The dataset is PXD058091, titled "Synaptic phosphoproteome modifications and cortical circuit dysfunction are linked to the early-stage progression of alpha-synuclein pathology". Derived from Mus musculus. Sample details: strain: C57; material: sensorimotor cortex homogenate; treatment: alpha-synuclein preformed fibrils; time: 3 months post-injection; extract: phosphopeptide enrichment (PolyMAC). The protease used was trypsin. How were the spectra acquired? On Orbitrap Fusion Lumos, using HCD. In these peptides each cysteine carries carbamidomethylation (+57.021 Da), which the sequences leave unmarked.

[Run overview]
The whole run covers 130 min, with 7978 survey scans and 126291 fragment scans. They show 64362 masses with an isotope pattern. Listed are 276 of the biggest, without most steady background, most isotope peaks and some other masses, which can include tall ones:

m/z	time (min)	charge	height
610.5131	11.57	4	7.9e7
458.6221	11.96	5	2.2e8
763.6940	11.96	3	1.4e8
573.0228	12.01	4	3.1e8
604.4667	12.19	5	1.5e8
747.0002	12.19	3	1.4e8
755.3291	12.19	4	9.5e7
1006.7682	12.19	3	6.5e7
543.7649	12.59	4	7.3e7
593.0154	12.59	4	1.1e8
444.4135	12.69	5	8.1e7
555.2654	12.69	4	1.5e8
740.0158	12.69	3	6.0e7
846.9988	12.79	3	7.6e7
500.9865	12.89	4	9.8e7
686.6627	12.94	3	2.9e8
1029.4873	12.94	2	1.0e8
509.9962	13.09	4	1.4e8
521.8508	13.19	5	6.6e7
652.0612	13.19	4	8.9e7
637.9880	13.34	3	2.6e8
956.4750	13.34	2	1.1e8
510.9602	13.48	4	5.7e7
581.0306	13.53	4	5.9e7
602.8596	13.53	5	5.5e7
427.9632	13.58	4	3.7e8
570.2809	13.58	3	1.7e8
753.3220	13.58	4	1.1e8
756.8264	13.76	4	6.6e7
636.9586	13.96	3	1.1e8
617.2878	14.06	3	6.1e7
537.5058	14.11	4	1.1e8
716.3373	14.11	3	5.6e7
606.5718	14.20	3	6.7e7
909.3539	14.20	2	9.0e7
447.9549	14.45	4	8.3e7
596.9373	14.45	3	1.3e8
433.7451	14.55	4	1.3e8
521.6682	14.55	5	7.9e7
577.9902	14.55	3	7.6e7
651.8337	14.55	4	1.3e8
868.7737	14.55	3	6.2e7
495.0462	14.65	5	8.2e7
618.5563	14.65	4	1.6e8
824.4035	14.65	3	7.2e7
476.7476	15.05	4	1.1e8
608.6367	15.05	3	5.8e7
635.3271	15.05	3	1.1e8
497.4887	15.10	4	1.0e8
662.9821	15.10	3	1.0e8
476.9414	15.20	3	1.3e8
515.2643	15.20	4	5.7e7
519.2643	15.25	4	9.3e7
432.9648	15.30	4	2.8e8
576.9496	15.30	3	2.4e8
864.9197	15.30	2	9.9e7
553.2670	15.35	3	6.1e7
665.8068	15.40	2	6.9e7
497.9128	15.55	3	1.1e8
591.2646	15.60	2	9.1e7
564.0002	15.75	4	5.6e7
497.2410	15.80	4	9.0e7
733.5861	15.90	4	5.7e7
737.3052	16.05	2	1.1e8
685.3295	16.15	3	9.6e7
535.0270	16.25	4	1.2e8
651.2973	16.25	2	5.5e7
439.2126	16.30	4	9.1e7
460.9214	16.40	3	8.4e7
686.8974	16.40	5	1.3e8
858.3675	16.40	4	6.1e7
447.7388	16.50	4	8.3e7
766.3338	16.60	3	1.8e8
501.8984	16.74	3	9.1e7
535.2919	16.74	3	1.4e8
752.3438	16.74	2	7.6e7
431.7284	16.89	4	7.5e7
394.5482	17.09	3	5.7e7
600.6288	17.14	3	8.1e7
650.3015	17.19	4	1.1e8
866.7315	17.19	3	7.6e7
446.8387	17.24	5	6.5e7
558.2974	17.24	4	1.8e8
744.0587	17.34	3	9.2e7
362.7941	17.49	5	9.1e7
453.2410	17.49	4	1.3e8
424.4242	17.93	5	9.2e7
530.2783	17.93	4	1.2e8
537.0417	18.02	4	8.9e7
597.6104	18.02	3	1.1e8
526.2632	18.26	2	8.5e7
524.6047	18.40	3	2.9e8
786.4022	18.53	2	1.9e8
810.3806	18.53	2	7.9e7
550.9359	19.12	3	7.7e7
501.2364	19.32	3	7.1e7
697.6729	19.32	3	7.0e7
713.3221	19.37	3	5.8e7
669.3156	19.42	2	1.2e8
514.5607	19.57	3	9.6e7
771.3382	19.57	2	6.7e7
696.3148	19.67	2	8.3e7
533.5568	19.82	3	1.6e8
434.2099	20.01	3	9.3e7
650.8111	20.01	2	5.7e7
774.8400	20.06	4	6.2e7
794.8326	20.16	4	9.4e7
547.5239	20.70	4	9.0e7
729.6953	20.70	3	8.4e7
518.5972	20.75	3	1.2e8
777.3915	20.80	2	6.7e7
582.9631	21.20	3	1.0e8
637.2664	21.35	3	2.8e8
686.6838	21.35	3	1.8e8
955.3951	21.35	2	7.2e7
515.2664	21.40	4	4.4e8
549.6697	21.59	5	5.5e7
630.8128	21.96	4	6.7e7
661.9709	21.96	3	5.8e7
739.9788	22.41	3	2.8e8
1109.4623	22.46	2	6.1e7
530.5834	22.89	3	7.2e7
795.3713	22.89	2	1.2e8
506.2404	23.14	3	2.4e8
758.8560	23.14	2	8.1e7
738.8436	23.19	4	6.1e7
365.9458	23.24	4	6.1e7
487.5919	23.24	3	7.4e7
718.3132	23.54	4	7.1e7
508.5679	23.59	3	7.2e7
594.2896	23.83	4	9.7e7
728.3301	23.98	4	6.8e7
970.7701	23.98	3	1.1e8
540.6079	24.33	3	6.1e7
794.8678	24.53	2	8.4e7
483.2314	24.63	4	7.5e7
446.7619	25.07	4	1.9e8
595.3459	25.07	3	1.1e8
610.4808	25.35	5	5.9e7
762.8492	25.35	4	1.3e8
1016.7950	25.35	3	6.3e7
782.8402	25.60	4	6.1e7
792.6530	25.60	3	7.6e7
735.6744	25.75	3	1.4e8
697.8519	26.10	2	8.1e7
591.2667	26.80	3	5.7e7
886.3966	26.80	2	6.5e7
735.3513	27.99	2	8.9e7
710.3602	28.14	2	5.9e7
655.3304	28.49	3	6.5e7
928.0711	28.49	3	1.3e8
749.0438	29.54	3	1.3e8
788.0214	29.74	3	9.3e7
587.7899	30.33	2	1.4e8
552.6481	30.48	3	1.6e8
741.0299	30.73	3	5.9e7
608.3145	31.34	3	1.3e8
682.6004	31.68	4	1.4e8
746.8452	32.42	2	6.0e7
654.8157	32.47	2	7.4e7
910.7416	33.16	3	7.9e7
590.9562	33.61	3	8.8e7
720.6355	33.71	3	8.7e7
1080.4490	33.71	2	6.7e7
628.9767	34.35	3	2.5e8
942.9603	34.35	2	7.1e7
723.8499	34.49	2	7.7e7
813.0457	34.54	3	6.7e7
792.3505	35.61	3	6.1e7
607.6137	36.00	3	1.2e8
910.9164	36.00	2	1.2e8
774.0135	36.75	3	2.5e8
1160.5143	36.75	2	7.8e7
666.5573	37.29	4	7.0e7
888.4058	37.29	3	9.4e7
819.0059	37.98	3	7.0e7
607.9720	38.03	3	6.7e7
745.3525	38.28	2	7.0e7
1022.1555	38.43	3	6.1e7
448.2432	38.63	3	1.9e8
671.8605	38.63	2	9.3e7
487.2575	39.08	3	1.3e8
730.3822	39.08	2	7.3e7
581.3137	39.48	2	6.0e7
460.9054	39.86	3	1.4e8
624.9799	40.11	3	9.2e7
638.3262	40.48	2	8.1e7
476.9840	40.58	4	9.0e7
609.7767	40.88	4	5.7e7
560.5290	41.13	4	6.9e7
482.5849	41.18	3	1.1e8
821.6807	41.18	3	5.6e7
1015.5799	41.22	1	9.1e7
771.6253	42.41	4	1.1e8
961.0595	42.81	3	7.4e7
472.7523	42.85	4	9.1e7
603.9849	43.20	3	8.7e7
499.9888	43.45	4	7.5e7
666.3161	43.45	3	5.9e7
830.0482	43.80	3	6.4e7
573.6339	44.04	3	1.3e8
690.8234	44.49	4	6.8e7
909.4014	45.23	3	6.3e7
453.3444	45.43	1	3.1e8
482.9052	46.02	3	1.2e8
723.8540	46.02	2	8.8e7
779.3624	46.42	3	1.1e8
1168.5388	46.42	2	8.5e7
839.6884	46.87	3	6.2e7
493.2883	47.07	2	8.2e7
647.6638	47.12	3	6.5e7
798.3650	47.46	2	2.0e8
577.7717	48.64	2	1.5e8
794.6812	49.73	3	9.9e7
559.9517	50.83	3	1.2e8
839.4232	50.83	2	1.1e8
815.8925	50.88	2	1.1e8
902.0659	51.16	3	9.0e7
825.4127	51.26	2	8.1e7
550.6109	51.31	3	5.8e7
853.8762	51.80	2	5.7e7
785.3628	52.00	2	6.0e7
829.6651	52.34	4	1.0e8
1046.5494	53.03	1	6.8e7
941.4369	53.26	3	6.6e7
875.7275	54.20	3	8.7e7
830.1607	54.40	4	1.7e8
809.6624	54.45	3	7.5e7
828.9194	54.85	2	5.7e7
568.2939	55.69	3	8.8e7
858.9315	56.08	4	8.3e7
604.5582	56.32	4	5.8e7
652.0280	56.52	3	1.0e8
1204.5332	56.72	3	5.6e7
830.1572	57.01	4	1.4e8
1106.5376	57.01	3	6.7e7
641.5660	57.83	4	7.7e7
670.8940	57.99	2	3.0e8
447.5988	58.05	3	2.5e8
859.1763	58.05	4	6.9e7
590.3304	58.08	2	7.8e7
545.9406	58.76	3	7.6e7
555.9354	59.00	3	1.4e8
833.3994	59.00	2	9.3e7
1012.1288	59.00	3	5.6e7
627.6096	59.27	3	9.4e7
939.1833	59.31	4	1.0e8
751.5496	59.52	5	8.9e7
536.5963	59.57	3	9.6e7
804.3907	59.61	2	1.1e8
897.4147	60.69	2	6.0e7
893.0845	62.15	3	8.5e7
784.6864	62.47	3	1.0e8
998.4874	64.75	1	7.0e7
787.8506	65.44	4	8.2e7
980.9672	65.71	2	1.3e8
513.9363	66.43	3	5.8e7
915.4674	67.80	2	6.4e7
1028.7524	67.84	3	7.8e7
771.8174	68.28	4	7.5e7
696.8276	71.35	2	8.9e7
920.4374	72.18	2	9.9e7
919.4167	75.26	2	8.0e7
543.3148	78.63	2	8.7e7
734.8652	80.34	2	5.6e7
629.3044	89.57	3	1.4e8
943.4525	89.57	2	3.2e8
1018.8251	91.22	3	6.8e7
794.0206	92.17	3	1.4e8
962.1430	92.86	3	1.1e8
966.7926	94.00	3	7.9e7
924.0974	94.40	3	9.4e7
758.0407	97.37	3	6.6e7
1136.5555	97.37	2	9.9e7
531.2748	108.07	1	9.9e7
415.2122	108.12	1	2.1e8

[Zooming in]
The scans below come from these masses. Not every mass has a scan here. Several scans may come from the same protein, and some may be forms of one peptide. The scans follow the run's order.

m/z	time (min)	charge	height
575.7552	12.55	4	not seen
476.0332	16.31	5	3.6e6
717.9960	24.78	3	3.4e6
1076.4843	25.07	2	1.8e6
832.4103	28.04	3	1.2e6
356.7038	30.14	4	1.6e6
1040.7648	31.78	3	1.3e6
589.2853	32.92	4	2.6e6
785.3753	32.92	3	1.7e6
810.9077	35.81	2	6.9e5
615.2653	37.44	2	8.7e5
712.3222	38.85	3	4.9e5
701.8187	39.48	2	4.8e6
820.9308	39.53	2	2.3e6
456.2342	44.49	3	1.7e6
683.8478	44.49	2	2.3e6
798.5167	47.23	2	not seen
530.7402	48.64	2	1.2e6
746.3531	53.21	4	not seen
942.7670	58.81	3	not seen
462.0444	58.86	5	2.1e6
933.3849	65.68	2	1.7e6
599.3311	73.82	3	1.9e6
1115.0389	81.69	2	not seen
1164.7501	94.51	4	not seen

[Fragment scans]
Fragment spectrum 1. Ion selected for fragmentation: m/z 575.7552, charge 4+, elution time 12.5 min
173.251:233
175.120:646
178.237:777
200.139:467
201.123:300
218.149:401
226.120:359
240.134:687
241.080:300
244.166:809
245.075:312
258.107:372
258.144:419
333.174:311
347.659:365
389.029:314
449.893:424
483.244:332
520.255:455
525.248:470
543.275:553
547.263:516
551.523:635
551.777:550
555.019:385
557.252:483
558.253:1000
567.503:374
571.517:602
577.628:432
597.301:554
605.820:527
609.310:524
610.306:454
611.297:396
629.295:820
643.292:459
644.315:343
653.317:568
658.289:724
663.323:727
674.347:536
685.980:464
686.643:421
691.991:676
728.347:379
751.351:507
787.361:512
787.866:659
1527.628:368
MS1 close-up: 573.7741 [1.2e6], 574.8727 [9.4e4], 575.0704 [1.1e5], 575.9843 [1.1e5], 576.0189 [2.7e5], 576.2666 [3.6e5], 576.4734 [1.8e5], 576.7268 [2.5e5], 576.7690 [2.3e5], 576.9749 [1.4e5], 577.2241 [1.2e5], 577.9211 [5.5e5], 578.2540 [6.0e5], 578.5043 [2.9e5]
Best hit: unidentified

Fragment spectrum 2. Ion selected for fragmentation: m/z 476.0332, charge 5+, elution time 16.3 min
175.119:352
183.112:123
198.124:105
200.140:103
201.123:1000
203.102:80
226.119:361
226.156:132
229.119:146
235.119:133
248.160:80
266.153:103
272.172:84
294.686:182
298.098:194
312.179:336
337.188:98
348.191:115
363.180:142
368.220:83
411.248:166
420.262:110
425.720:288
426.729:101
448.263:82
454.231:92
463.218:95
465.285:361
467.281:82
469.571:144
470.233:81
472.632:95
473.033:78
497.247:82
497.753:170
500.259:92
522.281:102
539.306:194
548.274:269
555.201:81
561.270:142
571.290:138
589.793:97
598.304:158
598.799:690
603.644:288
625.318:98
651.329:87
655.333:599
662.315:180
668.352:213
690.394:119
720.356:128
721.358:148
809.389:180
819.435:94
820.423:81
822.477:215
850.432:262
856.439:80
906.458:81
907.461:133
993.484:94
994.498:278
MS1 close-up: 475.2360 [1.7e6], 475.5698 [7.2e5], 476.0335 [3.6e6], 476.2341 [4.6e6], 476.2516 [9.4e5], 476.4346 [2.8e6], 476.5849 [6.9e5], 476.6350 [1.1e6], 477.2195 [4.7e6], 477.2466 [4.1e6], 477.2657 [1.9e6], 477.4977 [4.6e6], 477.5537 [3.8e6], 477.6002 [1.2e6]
Best hit: CHQETPKEDKEVNLEQVHR
ID confidence: very likely
Peak annotations:
y1+	175.12
b2+	298.10
y2+	312.18
y3+	411.25
precursor-NH3^5	472.63
y4-NH3+	522.28
y4+	539.31
b4+	555.20
y5-NH3+	651.33
y5+	668.35
Probable co-eluting peptide: DLTTSSVEKDSGGK, charge 3, m/z 475.24; its peaks: b2+ 229.12, y4+ 348.19, y5+ 463.22, y7+ 720.36, y9+ 906.46, y10+ 993.48

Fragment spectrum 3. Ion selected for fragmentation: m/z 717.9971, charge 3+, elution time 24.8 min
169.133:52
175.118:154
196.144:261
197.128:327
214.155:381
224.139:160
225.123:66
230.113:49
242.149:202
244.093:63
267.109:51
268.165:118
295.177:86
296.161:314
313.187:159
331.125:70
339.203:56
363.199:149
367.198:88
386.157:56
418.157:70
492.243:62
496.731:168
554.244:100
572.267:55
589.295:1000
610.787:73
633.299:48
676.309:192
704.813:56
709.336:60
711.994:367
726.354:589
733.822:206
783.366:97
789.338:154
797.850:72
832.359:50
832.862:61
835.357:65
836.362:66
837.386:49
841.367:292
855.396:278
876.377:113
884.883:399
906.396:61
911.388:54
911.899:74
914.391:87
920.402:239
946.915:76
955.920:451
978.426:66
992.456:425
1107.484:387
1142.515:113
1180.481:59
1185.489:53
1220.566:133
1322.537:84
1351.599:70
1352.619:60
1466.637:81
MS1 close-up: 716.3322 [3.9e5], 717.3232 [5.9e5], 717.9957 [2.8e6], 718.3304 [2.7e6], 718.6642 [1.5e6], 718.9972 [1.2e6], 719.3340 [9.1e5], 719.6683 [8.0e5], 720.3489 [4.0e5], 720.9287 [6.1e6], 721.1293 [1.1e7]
Best hit: QLAASSQDMIDHEHPESTR
ID confidence: near certain
Peak annotations:
y1+	175.12
a2+	214.16
b2-H2O+	224.14
b2-NH3+	225.12
int(AAS)	230.11
b2+	242.15
int(QD)	244.09
int(HE)	267.11
b3-H2O+	295.18
b3-NH3+	296.16
b3+	313.19
int(SQD)	331.13
y3+	363.20
b4-NH3+	367.20
int(SSQD)	418.16
y4+	492.24
y8++	496.73
y9++	554.24
y5-NH3+	572.27
y5+	589.30
y10++	610.79
y11++	676.31
b13-H2O++	704.81
precursor-H2O+++	711.99
y6+	726.35
y12++	733.82
b8-H2O+	783.37
y13-NH3++	789.34
y13++	797.85
y14-H2O++	832.36
y14-H2O++ 13C	832.86
y7-H2O+	837.39
y14++	841.37
y7+	855.40
y15-NH3++	876.38
y15++	884.88
y16-H2O++	911.39
y16++	920.40
y17-H2O++	946.92
y17++	955.92
y8+	992.46
y9+	1107.48
b11-H2O+	1142.52
y10+	1220.57
y11+	1351.60
y12+	1466.64

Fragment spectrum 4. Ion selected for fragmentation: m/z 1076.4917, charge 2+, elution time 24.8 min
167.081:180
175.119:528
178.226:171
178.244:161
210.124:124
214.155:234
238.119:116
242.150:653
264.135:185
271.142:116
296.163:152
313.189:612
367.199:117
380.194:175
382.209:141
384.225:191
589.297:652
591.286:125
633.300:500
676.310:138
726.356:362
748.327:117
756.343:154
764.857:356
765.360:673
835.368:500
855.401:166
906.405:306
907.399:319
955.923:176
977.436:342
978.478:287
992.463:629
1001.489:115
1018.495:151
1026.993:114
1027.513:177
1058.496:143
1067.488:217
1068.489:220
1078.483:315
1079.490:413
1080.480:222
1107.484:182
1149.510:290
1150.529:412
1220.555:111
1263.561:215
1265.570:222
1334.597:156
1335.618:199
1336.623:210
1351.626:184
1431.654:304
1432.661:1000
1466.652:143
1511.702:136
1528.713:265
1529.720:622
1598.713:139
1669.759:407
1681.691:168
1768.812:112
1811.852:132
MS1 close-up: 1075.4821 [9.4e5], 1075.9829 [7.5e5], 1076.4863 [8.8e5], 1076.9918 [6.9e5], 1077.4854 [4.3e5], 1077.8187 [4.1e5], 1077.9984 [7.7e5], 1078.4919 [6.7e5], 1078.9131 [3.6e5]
Same neutral mass as scan 3, at another charge and at about the same time. The peaks in common include that scan's y7+, y8+, y9+, y10+, y11+, y11++, y12+ and y17++.
Best hit: QLAASSQDMIDHEHPESTR
ID confidence: near certain
Peak annotations:
y1+	175.12
a2+	214.16
b2+	242.15
b3-NH3+	296.16
b3+	313.19
b4-NH3+	367.20
b4+	384.23
y5+	589.30
y11++	676.31
y6+	726.36
y7+	855.40
y17++	955.92
y8+	992.46
precursor-H2O++	1067.49
y9+	1107.48
y10+	1220.56
y11-NH3+	1334.60
y11+	1351.63
y12+	1466.65

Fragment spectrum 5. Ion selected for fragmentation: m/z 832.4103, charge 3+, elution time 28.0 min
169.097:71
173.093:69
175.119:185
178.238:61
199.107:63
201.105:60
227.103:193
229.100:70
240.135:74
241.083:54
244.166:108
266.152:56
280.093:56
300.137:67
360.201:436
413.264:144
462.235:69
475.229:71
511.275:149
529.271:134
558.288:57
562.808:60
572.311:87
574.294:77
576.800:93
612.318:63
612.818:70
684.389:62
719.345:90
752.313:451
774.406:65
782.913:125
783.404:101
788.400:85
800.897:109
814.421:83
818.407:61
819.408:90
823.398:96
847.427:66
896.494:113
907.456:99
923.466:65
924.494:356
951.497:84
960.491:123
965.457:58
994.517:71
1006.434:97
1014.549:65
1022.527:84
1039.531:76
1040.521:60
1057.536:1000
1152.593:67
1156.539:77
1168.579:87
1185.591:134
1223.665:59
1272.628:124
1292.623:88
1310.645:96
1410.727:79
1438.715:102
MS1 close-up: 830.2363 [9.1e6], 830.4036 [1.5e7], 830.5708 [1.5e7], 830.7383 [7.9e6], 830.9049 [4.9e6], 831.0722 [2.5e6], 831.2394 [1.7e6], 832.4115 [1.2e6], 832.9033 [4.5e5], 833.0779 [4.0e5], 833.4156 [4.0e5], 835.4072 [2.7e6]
Best hit: RKQPPTSEPMASQPEGSLVDGQR
ID confidence: very likely
Peak annotations:
y1+	175.12
int(PT)	199.11
int(PM-CO)	201.11
int(EP)	227.10
int(PM)	229.10
int(PMA)	300.14
y3+	360.20
b3+	413.26
y4+	475.23
b9++	511.28
y10++	529.27
y5+	574.29
b10++	576.80
b11++	612.32
b11++ 13C	612.82
y7+	774.41
y8-NH3+	814.42
a8+	896.49
b8-NH3+	907.46
b8+	924.49
y9+	960.49
y10-H2O+	1039.53
y10-NH3+	1040.52
y10+	1057.54
b10+	1152.59
y11-NH3+	1168.58
y11+	1185.59
y12+	1272.63
b12+	1310.65
a13+	1410.73
b13+	1438.72

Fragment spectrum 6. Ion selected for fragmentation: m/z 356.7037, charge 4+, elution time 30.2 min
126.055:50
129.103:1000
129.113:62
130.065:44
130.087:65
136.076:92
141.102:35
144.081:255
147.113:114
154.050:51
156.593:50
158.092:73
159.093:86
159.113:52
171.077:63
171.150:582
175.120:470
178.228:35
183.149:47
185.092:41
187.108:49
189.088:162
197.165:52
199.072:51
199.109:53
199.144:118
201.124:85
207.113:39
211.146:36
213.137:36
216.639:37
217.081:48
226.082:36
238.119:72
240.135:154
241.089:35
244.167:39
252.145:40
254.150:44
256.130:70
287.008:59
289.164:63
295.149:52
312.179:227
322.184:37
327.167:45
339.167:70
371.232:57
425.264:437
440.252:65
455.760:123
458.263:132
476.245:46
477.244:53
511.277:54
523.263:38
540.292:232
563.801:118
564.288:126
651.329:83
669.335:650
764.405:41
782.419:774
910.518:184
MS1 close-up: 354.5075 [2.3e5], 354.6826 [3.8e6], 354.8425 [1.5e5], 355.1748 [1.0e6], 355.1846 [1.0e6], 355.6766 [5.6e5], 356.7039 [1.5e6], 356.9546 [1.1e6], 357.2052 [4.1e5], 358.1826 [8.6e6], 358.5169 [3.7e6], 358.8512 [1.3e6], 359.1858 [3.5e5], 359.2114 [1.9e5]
Best hit: VVVSEKLEDLHR
ID confidence: near certain
Peak annotations:
Imm-R	129.11
y2++	156.59
y1-NH3+	158.09
int(VS-CO)	159.11
a2+	171.15
y1+	175.12
int(VS)	187.11
b2+	199.14
y3++	213.14
y2-NH3+	295.15
y2+	312.18
int(EKL)	371.23
y3+	425.26
y7++	455.76
int(SEKL)	458.26
y8-H2O++	511.28
y4-NH3+	523.26
y4+	540.29
y9++	563.80
y5-H2O+	651.33
y5+	669.34
y6-H2O+	764.41
y6+	782.42
y7+	910.52

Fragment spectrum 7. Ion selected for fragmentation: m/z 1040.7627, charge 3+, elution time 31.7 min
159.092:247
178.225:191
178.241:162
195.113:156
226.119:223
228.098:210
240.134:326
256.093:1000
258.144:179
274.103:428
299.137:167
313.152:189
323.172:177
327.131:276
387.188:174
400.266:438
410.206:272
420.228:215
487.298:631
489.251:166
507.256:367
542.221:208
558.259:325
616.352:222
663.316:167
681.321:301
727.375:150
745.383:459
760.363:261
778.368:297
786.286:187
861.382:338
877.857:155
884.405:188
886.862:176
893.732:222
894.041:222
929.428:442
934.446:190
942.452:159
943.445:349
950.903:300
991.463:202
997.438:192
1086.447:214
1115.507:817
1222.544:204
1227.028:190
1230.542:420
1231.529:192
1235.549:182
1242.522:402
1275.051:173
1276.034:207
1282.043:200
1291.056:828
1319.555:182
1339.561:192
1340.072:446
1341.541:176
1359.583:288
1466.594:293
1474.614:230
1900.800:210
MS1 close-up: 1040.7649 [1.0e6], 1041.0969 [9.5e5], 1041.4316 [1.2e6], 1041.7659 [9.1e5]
Best hit: DGTAPPPQSPSSPGSGQDEDWS(+79.97)DEESPRK
ID confidence: very likely
Peak annotations:
Imm-W	159.09
int(PP)	195.11
int(PQ)	226.12
b3-H2O+	256.09
b3+	274.10
int(PGSG)	299.14
int(PQS)	313.15
int(PPQ)	323.17
b4-H2O+	327.13
y3+	400.27
int(PPQS)	410.21
y4+	487.30
int(PPPQS)	507.26
int(PGSGQD)	542.22
y9-H3PO4++	558.26
y6-H2O+	727.38
y6+	745.38
y8-H3PO4+	929.43
y17-H3PO4++	950.90
y9-H3PO4+	1115.51
y10-H3PO4+	1230.54
y23-H3PO4++	1242.52
y24-H3PO4++	1291.06
y11-H3PO4+	1359.58
y27++	1474.61
y17-H3PO4+	1900.80

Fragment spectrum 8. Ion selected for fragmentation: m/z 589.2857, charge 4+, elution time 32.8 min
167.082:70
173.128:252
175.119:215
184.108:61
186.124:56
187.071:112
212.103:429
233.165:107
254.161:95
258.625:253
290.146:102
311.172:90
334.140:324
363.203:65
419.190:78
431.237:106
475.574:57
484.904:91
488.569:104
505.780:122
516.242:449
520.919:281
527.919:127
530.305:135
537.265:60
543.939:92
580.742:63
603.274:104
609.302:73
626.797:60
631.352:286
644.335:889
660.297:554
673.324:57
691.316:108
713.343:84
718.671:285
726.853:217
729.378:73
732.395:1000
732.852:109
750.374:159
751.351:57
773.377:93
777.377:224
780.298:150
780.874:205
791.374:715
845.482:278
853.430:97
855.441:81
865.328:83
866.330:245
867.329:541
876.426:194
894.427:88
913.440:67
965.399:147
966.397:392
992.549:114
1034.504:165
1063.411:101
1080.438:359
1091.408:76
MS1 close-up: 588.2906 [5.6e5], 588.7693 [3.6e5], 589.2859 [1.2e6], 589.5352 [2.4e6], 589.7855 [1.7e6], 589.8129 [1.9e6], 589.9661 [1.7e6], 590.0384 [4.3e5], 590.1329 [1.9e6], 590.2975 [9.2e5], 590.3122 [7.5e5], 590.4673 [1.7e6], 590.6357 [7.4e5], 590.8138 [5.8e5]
Best hit: SLHRPFDDREAQELGSPEDR
ID confidence: near certain
Peak annotations:
a2+	173.13
y1+	175.12
y4++	258.63
y2+	290.15
y3+	419.19
b12+++	484.90
y4+	516.24
b13+++	527.92
y5+	603.27
y6+	660.30
y18+++	718.67
b12++	726.85
y13++	751.35
y7+	773.38
b13++	791.37
b7+	853.43
b15++	876.43

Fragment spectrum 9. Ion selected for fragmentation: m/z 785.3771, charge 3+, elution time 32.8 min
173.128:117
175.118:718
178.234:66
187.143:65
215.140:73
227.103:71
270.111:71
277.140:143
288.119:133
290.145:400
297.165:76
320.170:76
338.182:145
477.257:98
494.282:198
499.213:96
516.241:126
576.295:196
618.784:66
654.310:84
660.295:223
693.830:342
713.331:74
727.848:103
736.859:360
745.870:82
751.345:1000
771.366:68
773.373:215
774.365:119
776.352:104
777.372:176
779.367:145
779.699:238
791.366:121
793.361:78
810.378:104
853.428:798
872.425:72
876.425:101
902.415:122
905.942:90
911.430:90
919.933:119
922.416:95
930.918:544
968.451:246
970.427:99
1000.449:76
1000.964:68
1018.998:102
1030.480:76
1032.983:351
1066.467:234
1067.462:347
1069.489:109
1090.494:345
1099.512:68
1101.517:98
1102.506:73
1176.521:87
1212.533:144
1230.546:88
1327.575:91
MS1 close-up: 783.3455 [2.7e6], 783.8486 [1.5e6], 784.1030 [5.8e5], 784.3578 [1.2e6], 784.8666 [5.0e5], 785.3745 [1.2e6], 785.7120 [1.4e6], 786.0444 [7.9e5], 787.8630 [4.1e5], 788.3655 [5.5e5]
Same neutral mass as scan 8, in a different charge state and at about the same time. The peaks in common include scan 8's b13++, b15++, y1+, y2+, y4+, y6+, y7+ and y13++.
Best hit: SLHRPFDDREAQELGSPEDR
ID confidence: near certain
Peak annotations:
a2+	173.13
y1+	175.12
int(PE)	227.10
y2+	290.15
b3-H2O+	320.17
b3+	338.18
b4-NH3+	477.26
b4+	494.28
y4-NH3+	499.21
y4+	516.24
b10-NH3++	618.78
b11-NH3++	654.31
y6+	660.30
y12++	693.83
y13++	751.35
y7+	773.37
precursor-H2O+++	779.37
precursor-NH3+++	779.70
b13++	791.37
b7+	853.43
b15++	876.43
y8+	902.42
b16-NH3++	911.43
b16++	919.93
y16-NH3++	922.42
y16++	930.92
b8+	968.45
y17-NH3++	1000.45
y9+	1030.48
b18++	1032.98
b19++	1090.49
y10+	1101.52
y11-H2O+	1212.53
y11+	1230.55

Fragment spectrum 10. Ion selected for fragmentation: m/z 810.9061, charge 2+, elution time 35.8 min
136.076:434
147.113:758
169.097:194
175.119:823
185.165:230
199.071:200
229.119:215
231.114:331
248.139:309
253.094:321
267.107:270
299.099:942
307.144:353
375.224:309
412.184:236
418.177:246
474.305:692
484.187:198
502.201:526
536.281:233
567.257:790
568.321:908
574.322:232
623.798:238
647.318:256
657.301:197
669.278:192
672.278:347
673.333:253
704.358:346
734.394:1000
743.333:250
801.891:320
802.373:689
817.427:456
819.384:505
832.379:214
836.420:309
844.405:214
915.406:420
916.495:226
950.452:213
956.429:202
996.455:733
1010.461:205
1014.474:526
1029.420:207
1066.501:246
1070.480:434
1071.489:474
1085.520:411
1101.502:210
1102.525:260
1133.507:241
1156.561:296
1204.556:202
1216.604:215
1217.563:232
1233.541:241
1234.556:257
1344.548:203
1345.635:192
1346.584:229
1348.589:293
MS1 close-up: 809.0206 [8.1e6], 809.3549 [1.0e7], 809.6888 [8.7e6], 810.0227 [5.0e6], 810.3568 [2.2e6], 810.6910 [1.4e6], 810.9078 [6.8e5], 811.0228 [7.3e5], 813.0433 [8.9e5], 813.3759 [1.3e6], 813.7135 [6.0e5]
Best hit: VLDHAMEAEHLVEK
ID confidence: near certain
Peak annotations:
y1+	147.11
a2+	185.17
y3+	375.22
b5+	536.28
b10++	567.26
b11++	623.80
y11++	647.32
b12++	673.33
precursor-H2O++	801.89
b9+	996.46
y9+	1085.52
b10+	1133.51
y10+	1156.56

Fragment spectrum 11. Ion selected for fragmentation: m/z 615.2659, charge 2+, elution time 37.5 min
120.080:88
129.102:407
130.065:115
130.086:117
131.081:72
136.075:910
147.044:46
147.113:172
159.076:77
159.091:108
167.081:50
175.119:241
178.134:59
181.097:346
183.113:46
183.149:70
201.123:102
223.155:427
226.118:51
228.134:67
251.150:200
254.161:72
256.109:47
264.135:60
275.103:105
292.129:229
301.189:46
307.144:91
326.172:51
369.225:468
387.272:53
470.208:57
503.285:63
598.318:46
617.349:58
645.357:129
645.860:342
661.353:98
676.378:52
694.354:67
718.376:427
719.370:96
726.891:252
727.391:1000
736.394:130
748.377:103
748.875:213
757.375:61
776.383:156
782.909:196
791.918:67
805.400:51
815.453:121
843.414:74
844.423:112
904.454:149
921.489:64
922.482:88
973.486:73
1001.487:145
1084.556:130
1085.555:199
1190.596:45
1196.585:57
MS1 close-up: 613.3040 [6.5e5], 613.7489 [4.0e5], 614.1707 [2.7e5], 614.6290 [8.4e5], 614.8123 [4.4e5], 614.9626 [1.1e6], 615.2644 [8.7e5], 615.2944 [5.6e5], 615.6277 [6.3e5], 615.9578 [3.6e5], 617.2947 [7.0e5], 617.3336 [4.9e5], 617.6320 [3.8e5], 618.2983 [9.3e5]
Best hit: SAS(+79.97)WGSADQLK
ID confidence: likely
Other contenders: S(+79.97)ASWGSADQLK (long shot)
The peaks do not settle the modification site.
Peak annotations under the best match:
y1-H2O+	129.10
y1-NH3+	130.09
a2+	131.08
y1+	147.11
b2+	159.08
Imm-W	159.09
y4+	503.29
y6+	661.35
y7+	718.38
y8+	904.45
y9-H3PO4+	973.49

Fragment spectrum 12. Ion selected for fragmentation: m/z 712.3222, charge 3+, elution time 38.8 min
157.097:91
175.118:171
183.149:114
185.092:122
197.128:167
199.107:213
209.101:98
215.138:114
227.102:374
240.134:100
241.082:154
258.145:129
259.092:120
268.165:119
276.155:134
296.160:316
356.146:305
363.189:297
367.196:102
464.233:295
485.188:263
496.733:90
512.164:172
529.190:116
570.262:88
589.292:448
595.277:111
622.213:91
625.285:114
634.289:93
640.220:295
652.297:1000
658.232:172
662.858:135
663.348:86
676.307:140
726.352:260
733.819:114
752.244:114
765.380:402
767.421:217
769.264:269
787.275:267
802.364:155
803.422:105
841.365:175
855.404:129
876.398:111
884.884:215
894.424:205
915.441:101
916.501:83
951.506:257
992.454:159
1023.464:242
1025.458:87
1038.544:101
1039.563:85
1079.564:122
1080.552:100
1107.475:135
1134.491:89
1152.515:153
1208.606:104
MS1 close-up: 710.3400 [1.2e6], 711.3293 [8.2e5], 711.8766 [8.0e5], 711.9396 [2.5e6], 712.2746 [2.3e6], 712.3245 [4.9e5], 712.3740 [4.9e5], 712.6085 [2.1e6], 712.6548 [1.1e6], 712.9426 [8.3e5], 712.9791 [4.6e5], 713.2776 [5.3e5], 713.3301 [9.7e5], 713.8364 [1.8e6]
Compared with scan 4, this peptide measures about 17.02 Da lighter. The peaks in common include that scan's y1+, y5+, y6+, y7+, y8+, y9+ and y11++. Shifted by that mass: that scan's b3+ to 296.16, b4+ to 367.20.
Best hit: (-17.03)-QLAASSQDMIDHEHPESTR
ID confidence: near certain
Peak annotations:
y1+	175.12
a2+	197.13
a3+	268.17
b3+	296.16
b4+	367.20
y8++	496.73
y5+	589.29
b7-NH3+	652.30
y11++	676.31
y6+	726.35
y12++	733.82
y14++	841.37
y7+	855.40
y15++	884.88
y8+	992.45
y9+	1107.48

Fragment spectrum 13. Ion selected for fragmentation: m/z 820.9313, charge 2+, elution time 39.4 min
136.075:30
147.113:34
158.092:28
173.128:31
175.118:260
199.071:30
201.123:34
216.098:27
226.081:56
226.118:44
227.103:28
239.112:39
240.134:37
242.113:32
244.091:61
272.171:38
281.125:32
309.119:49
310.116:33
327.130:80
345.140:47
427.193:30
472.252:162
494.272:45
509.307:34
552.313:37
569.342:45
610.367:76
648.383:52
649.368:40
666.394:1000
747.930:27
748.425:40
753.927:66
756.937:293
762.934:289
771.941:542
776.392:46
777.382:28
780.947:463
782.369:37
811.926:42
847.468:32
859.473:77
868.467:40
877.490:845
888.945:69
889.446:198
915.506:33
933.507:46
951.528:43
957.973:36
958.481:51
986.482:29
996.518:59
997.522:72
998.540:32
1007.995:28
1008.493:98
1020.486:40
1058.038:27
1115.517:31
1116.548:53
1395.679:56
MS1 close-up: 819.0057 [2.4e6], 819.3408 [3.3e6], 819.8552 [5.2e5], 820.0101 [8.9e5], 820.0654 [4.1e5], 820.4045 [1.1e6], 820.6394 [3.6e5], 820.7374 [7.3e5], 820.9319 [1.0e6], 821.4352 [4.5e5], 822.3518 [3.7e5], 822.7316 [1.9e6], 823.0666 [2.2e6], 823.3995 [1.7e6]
Best hit: VPGSLRPST(+79.97)PPPLSR
ID confidence: likely
Other contenders: VPGSLRPS(+79.97)TPPPLSR (long shot)
The peaks do not settle the modification site.
Peak annotations under the best match:
y1-NH3+	158.09
int(SL-CO)	173.13
y1+	175.12
int(SL)	201.12
int(PGS)	242.11
y5-NH3+	552.31
y5+	569.34
b6+	610.37
y6-H2O+	648.38
y6-NH3+	649.37
y6+	666.39
precursor-H3PO4++	771.94
precursor-H2O++	811.93
b9-H3PO4+	877.49
y9-H3PO4+	933.51

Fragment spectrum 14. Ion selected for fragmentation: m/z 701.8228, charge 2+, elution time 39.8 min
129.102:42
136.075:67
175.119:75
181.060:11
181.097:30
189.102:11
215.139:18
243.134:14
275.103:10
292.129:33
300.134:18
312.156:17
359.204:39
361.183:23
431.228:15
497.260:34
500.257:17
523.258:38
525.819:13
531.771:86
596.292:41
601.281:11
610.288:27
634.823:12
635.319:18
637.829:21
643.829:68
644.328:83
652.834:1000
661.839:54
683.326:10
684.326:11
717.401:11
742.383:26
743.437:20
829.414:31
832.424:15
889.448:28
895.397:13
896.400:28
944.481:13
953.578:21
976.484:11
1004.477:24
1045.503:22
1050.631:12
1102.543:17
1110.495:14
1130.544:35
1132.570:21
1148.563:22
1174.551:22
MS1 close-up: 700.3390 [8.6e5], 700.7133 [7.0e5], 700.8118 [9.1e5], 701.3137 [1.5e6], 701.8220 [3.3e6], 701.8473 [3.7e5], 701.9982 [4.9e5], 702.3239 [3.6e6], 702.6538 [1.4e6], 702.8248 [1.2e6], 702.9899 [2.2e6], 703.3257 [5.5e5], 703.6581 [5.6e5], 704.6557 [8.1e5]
Best hit: LES(+79.97)FESLRGER
ID confidence: near certain
Peak annotations:
y1+	175.12
a2+	215.14
b2+	243.13
b3-H3PO4+	312.16
y6++	359.20
y3+	361.18
y8++	497.26
y4-NH3+	500.26
y9-H3PO4++	531.77
y10-H3PO4++	596.29
precursor-H3PO4++	652.83
y6+	717.40
y7-NH3+	829.41
b8-H3PO4+	944.48
y8-NH3+	976.48
b10-H3PO4+	1130.54

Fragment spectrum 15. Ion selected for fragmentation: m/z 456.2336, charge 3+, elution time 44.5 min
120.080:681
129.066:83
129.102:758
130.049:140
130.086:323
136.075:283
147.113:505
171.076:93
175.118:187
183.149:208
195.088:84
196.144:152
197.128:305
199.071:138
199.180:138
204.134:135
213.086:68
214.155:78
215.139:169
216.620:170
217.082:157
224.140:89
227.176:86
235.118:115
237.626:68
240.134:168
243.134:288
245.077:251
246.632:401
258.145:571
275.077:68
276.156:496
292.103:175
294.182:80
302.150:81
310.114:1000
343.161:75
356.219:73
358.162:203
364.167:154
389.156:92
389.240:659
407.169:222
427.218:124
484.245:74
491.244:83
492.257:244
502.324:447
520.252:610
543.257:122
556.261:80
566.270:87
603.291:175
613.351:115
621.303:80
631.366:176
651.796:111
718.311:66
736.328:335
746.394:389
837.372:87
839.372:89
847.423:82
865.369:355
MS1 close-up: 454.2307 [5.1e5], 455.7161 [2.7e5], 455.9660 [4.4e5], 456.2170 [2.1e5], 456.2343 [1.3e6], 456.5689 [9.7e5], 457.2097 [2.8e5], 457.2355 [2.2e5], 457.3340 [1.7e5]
Best hit: DGHPITDELLEK
ID confidence: near certain
Peak annotations:
y1-H2O+	129.10
y1-NH3+	130.09
y1+	147.11
int(GH)	195.09
int(IT-H2O)	197.13
int(TD-H2O)	199.07
int(LL-CO)	199.18
int(IT)	215.14
int(TD)	217.08
int(LL)	227.18
int(HP)	235.12
int(EL)	243.13
int(DE)	245.08
y2-H2O+	258.15
y2+	276.16
b3-H2O+	292.10
b6-H2O++	302.15
b3+	310.11
int(ELL)	356.22
int(DEL)	358.16
b4-H2O+	389.16
y3+	389.24
b4+	407.17
int(PITD)	427.22
a5+	492.26
y4+	502.32
b5+	520.25
int(PITDE)	556.26
b6-H2O+	603.29
y5-H2O+	613.35
b6+	621.30
y5+	631.37
b7-H2O+	718.31
b7+	736.33
y6+	746.39
a8+	837.37
b8+	865.37

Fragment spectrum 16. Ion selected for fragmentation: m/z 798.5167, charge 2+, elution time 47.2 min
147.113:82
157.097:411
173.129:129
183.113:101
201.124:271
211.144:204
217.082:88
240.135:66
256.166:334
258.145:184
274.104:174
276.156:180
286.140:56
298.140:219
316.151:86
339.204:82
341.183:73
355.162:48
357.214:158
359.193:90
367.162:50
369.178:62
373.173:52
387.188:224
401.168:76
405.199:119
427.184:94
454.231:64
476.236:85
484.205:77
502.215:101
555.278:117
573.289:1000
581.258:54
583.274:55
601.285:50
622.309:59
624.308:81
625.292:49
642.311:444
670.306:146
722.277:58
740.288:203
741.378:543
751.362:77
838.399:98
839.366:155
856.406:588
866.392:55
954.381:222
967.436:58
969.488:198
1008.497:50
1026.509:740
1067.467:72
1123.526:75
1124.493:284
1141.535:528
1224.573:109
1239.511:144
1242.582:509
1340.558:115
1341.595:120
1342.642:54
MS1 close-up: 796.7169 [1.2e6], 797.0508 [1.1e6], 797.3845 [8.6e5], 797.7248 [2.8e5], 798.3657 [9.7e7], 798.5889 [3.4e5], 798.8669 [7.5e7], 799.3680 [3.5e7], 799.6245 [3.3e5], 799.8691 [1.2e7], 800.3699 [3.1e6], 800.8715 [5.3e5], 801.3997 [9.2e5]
Best hit: none found

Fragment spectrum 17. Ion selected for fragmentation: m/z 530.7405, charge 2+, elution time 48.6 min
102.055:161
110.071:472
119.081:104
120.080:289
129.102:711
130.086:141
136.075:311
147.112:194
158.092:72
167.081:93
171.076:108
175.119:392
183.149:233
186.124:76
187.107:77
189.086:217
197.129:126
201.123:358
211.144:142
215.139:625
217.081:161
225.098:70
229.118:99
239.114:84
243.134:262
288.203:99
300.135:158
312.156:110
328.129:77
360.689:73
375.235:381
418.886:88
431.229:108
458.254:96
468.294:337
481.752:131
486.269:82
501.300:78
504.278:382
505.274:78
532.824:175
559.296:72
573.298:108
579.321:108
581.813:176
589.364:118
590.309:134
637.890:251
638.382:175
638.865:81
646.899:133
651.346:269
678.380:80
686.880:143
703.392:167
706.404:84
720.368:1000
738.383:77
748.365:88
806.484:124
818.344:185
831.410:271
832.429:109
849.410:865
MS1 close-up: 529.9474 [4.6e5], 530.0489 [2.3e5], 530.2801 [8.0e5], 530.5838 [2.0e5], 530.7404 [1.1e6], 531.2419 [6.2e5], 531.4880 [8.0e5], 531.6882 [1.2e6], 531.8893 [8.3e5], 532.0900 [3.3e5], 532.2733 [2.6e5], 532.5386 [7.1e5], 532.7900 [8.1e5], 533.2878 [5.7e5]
Compared with scan 14, this peptide measures about 342.16 Da lighter. The peaks in common include scan 14's b2+ and y1+. Shifted by that mass: scan 14's y6+ to 375.24 (y3+ here).
Best hit: LES(+79.97)FESLR
ID confidence: near certain
Peak annotations:
Imm-E	102.06
Imm-F	120.08
y1-NH3+	158.09
y1+	175.12
int(ES-CO)	189.09
int(SL)	201.12
a2+	215.14
int(ES)	217.08
b2+	243.13
y2+	288.20
b3-H3PO4+	312.16
y6-H3PO4++	360.69
y3+	375.24
precursor-H3PO4++	481.75
y4-H2O+	486.27
y4+	504.28
y5+	651.35
y6-H3PO4+	720.37
y6+	818.34
y7-H3PO4+	849.41

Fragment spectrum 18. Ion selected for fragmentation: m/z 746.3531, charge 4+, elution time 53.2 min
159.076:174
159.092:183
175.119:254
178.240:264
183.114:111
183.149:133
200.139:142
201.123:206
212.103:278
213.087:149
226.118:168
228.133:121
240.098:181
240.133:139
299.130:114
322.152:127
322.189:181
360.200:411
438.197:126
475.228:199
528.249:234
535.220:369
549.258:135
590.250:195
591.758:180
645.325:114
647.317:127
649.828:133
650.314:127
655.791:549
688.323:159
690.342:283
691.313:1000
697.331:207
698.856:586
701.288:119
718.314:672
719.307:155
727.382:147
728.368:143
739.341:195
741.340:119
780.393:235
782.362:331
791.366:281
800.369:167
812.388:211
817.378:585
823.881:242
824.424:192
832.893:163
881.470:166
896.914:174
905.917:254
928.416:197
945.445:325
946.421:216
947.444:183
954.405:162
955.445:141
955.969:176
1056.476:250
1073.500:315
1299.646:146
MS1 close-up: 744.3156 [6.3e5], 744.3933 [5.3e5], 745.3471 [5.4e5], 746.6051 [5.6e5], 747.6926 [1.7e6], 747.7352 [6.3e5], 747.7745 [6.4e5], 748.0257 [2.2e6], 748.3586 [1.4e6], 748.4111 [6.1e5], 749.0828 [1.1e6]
Best hit: RHCAYEHDIQALSTQVQQVQDDGQR
ID confidence: near certain
Peak annotations:
y1+	175.12
int(LS-H2O)	183.11
int(QV-CO)	200.14
int(LS)	201.12
int(QV)	228.13
y3+	360.20
y4+	475.23
y9-H2O++	528.25
b8++	535.22
y5+	590.25
b9++	591.76
b10++	655.79
b11++	691.31
y6-NH3+	701.29
y6+	718.31
b12-NH3++	739.34
b13-H2O++	782.36
b13++	791.37
y7+	817.38
b14-H2O++	832.89
b15-H2O++	896.91
b15++	905.92
y8-NH3+	928.42
y8+	945.45
b7+	954.41
b16++	955.45
y9-NH3+	1056.48
y9+	1073.50

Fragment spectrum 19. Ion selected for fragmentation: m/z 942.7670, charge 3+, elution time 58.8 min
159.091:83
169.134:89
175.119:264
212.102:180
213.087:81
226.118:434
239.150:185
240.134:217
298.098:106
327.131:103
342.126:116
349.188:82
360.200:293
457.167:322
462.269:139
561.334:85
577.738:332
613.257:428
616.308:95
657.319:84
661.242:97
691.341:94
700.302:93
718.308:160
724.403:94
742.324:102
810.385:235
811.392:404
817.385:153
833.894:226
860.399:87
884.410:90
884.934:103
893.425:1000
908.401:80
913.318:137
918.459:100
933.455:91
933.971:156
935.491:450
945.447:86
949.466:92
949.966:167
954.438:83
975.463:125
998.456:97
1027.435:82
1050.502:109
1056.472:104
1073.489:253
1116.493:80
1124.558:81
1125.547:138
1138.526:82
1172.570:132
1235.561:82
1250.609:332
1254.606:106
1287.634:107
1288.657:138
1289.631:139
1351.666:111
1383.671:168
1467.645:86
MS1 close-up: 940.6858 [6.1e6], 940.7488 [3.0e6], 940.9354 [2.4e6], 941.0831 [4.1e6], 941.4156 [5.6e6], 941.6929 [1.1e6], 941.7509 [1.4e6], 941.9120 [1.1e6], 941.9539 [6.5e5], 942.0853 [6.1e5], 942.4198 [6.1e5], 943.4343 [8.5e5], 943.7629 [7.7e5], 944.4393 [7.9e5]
Compared with scan 18, this peptide measures about 156.10 Da lighter. Shared peaks include scan 18's y1+, y3+, y6+, y7+, y8+ and y9+. Moved by the same mass, divided by the ion's charge: that scan's b8++ to 457.17 (b7++ here), b10++ to 577.74 (b9++ here), b11++ to 613.26 (b10++ here).
Best hit: HCAYEHDIQALSTQVQQVQDDGQR
ID confidence: near certain
Peak annotations:
y1+	175.12
b2+	298.10
y3+	360.20
b7++	457.17
b9++	577.74
b10++	613.26
b5+	661.24
y6-H2O+	700.30
y6+	718.31
y7+	817.39
b7+	913.32
y8+	945.45
y9-NH3+	1056.47
y9+	1073.49
y10+	1172.57
y12-H2O+	1383.67

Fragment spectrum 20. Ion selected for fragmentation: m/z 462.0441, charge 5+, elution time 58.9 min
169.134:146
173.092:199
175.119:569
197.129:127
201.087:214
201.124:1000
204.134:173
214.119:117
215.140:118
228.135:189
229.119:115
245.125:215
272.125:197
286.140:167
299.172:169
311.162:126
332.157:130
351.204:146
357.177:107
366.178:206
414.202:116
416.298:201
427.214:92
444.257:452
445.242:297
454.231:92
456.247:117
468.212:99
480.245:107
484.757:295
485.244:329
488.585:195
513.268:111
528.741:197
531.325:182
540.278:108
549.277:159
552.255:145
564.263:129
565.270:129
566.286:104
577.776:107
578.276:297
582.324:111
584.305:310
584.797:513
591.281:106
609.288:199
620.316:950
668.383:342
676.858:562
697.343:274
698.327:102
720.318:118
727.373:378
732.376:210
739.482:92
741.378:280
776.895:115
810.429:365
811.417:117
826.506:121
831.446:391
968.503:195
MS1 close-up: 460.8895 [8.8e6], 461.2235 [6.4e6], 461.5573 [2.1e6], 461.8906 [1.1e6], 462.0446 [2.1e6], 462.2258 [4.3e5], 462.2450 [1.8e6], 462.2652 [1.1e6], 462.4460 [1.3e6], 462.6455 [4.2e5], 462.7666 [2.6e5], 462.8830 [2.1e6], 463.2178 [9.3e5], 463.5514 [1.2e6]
Best hit: VQAVDAVAAELAAEHYHDIKR
ID confidence: near certain
Peak annotations:
int(AE-CO)	173.09
y1+	175.12
int(AE)	201.09
int(DI-CO)	201.12
b2+	228.14
int(DI)	229.12
int(AAE)	272.13
int(AVD)	286.14
b3+	299.17
int(AVDA)	357.18
int(HDI)	366.18
int(QAVD)	414.20
y3+	416.30
y7++	484.76
b5+	513.27
y4+	531.33
y8-H2O++	540.28
y8++	549.28
b6+	584.31
y9++	584.80
y10++	620.32
y5+	668.38
y11++	676.86
y12-H2O++	732.38
y12++	741.38
y13++	776.90
y6+	831.45
y7+	968.50

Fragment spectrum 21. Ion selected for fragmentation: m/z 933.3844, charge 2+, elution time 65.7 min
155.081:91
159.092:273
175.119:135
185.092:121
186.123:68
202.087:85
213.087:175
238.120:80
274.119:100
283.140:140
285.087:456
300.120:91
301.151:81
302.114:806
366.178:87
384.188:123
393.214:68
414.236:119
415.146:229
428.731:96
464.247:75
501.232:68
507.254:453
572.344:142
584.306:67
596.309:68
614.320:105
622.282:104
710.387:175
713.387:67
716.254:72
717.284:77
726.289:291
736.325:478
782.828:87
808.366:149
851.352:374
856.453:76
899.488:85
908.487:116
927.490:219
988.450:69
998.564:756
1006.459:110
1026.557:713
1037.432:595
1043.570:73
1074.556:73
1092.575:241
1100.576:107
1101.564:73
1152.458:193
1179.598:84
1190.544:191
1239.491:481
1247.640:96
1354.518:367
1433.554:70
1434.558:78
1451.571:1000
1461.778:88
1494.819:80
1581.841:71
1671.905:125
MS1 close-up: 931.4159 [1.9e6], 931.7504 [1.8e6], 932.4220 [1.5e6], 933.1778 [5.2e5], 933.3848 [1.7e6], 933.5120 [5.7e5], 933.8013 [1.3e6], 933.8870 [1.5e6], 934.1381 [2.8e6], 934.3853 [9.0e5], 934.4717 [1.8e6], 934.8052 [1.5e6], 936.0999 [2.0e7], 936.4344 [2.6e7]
Best hit: WDLPDSDWDNDSSSAR
ID confidence: near certain
Peak annotations:
Imm-W	159.09
y1+	175.12
int(PD-CO)	185.09
int(PD)	213.09
a2+	274.12
int(PDS)	300.12
b2+	302.11
int(PDSD)	415.15
y5+	507.25
y6+	622.28
int(PDSDWD)	716.25
y13-H2O++	717.28
y13++	726.29
y7+	736.33
y14++	782.83
y8+	851.35
y9+	1037.43
y10+	1152.46
y11+	1239.49
y12+	1354.52
y13-H2O+	1433.55
y13-H2O+ 13C	1434.56
y13+	1451.57

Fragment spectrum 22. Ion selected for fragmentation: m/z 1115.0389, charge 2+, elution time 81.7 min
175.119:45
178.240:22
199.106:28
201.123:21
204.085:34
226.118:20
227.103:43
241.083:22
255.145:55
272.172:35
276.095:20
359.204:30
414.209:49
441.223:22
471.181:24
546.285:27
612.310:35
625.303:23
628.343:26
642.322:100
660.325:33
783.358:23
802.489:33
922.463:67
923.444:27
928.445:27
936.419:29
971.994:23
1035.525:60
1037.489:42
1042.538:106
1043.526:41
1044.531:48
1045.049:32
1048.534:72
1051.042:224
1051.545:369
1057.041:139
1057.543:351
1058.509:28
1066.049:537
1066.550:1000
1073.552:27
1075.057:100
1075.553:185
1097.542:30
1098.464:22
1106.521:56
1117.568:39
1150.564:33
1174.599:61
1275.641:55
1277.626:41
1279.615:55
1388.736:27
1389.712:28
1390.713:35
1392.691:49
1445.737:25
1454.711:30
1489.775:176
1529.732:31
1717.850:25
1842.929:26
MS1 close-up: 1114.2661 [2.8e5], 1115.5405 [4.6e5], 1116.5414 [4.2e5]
Best hit: RTSS(+79.97)LDTITGPYLTGQWPR
ID confidence: toss-up
Other contenders: RTS(+79.97)SLDTITGPYLTGQWPR (long shot); RT(+79.97)SSLDTITGPYLTGQWPR (long shot)
The peaks do not settle the modification site.
Peak annotations under the best match:
y1+	175.12
y2-NH3+	255.15
y2+	272.17
b4-H3PO4+	414.21
y3-NH3+	441.22
b6-H3PO4+	642.32
b8-H2O+	936.42
precursor-H3PO4++	1066.05
precursor-H3PO4++ 13C	1066.55
precursor-NH3++	1106.52
y9+	1117.57
y10+	1174.60
y11+	1275.64
y12+	1388.74
y13+	1489.78

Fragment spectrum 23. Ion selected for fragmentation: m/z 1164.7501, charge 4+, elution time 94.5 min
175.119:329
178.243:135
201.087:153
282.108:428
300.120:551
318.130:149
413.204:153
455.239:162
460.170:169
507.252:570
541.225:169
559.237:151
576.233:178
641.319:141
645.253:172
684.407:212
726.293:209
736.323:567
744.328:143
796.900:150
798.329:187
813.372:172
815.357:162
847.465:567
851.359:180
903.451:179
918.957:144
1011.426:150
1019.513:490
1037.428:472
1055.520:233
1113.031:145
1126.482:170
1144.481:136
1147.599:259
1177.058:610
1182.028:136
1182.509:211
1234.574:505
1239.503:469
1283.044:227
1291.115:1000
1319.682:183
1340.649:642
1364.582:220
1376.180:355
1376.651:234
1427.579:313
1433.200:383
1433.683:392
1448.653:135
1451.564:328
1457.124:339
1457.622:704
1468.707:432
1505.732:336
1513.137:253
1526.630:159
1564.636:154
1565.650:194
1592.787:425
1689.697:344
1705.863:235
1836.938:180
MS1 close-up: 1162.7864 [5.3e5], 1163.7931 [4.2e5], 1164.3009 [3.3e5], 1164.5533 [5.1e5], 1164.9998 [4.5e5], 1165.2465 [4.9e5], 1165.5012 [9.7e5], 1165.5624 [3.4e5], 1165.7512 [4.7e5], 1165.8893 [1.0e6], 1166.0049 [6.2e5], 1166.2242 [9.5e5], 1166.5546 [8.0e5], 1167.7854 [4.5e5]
Compared with scan 21, this peptide measures about 2790.22 Da heavier. Shared peaks include that scan's y1+, y5+, y7+, y8+, y9+, y11+, y13+ and y13++.
Best hit: (+42.01)-SSTLS(+79.97)PTDFDSLEIQGQYSDINNRWDLPDSDWDNDSSSAR
ID confidence: likely
Other contenders: (+42.01)-SSTLSPTDFDS(+79.97)LEIQGQYSDINNRWDLPDSDWDNDSSSAR (long shot); (+42.01)-SSTLSPT(+79.97)DFDSLEIQGQYSDINNRWDLPDSDWDNDSSSAR (long shot)
The peaks do not settle the modification site.
Peak annotations under the best match:
y1+	175.12
b3-H2O+	300.12
b3+	318.13
b4-H2O+	413.20
y5+	507.25
int(PTDFD)	576.23
y13++	726.29
y7+	736.32
b8-H3PO4+	813.37
y8+	851.36
y17++	1011.43
y9+	1037.43
y20++	1182.03
y11+	1239.50
y22++	1283.04
y23++	1364.58
y13+	1451.56
y25++	1457.12
y25++ 13C	1457.62
y14+	1564.64
y14+ 13C	1565.65

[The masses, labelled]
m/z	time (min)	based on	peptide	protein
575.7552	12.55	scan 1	not assigned	-
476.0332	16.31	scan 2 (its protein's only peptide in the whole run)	CHQETPKEDKEVNLEQVHR	Grid1 (rests on one peptide)
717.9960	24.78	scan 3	QLAASSQDMIDHEHPESTR	Sptbn2
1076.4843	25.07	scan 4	QLAASSQDMIDHEHPESTR	Sptbn2
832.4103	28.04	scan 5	RKQPPTSEPMASQPEGSLVDGQR	Sptbn2
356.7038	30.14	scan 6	VVVSEKLEDLHR	Sptbn2
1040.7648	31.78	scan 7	DGTAPPPQSPSSPGSGQDEDWS(+79.97)DEESPRK	Pacsin3
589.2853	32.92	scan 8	SLHRPFDDREAQELGSPEDR	Arhgef2
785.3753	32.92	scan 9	SLHRPFDDREAQELGSPEDR	Arhgef2
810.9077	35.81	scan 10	VLDHAMEAEHLVEK	Sptbn2
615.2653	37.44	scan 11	SAS(+79.97)WGSADQLK (site uncertain)	Glcci1
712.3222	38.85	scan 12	(-17.03)-QLAASSQDMIDHEHPESTR	Sptbn2
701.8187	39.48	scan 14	LES(+79.97)FESLRGER	Arhgef2
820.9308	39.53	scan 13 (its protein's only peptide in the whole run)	VPGSLRPST(+79.97)PPPLSR (site uncertain)	Trio (or a close relative) (rests on one peptide)
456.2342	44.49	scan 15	DGHPITDELLEK	Nln
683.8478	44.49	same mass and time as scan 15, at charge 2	DGHPITDELLEK	Nln
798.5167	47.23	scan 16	not assigned	-
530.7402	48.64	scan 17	LES(+79.97)FESLR	Arhgef2
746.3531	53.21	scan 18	RHCAYEHDIQALSTQVQQVQDDGQR	Sptbn2
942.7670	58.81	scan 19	HCAYEHDIQALSTQVQQVQDDGQR	Sptbn2
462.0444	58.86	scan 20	VQAVDAVAAELAAEHYHDIKR	Sptbn2
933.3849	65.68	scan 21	WDLPDSDWDNDSSSAR	Sptbn2
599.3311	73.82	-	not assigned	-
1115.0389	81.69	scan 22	RTSS(+79.97)LDTITGPYLTGQWPR (site uncertain)	Glcci1
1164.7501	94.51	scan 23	(+42.01)-SSTLS(+79.97)PTDFDSLEIQGQYSDINNRWDLPDSDWDNDSSSAR (site uncertain)	Sptbn2

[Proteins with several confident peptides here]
- Scans 3, 4, 5, 6, 10, 12, 18, 19, 20, 21 and 23: 9 peptides of Spectrin beta chain (Sptbn2, Q68FG2). These scans cover residues 2-41, 296-309, 481-501, 1352-1363, 1646-1664, 1841-1865 and 2095-2117 of its 2388 residues.
- Scans 8, 9, 14 and 17: 3 peptides of Rho guanine nucleotide exchange factor 2 (Arhgef2, Q60875). These scans cover residues 644-654 and 916-935 of its 985 residues.
- Scans 11 and 22: 2 peptides of Glucocorticoid-induced transcript 1 protein (Glcci1, Q8K3I9). These scans cover residues 160-178 and 212-222 of its 537 residues.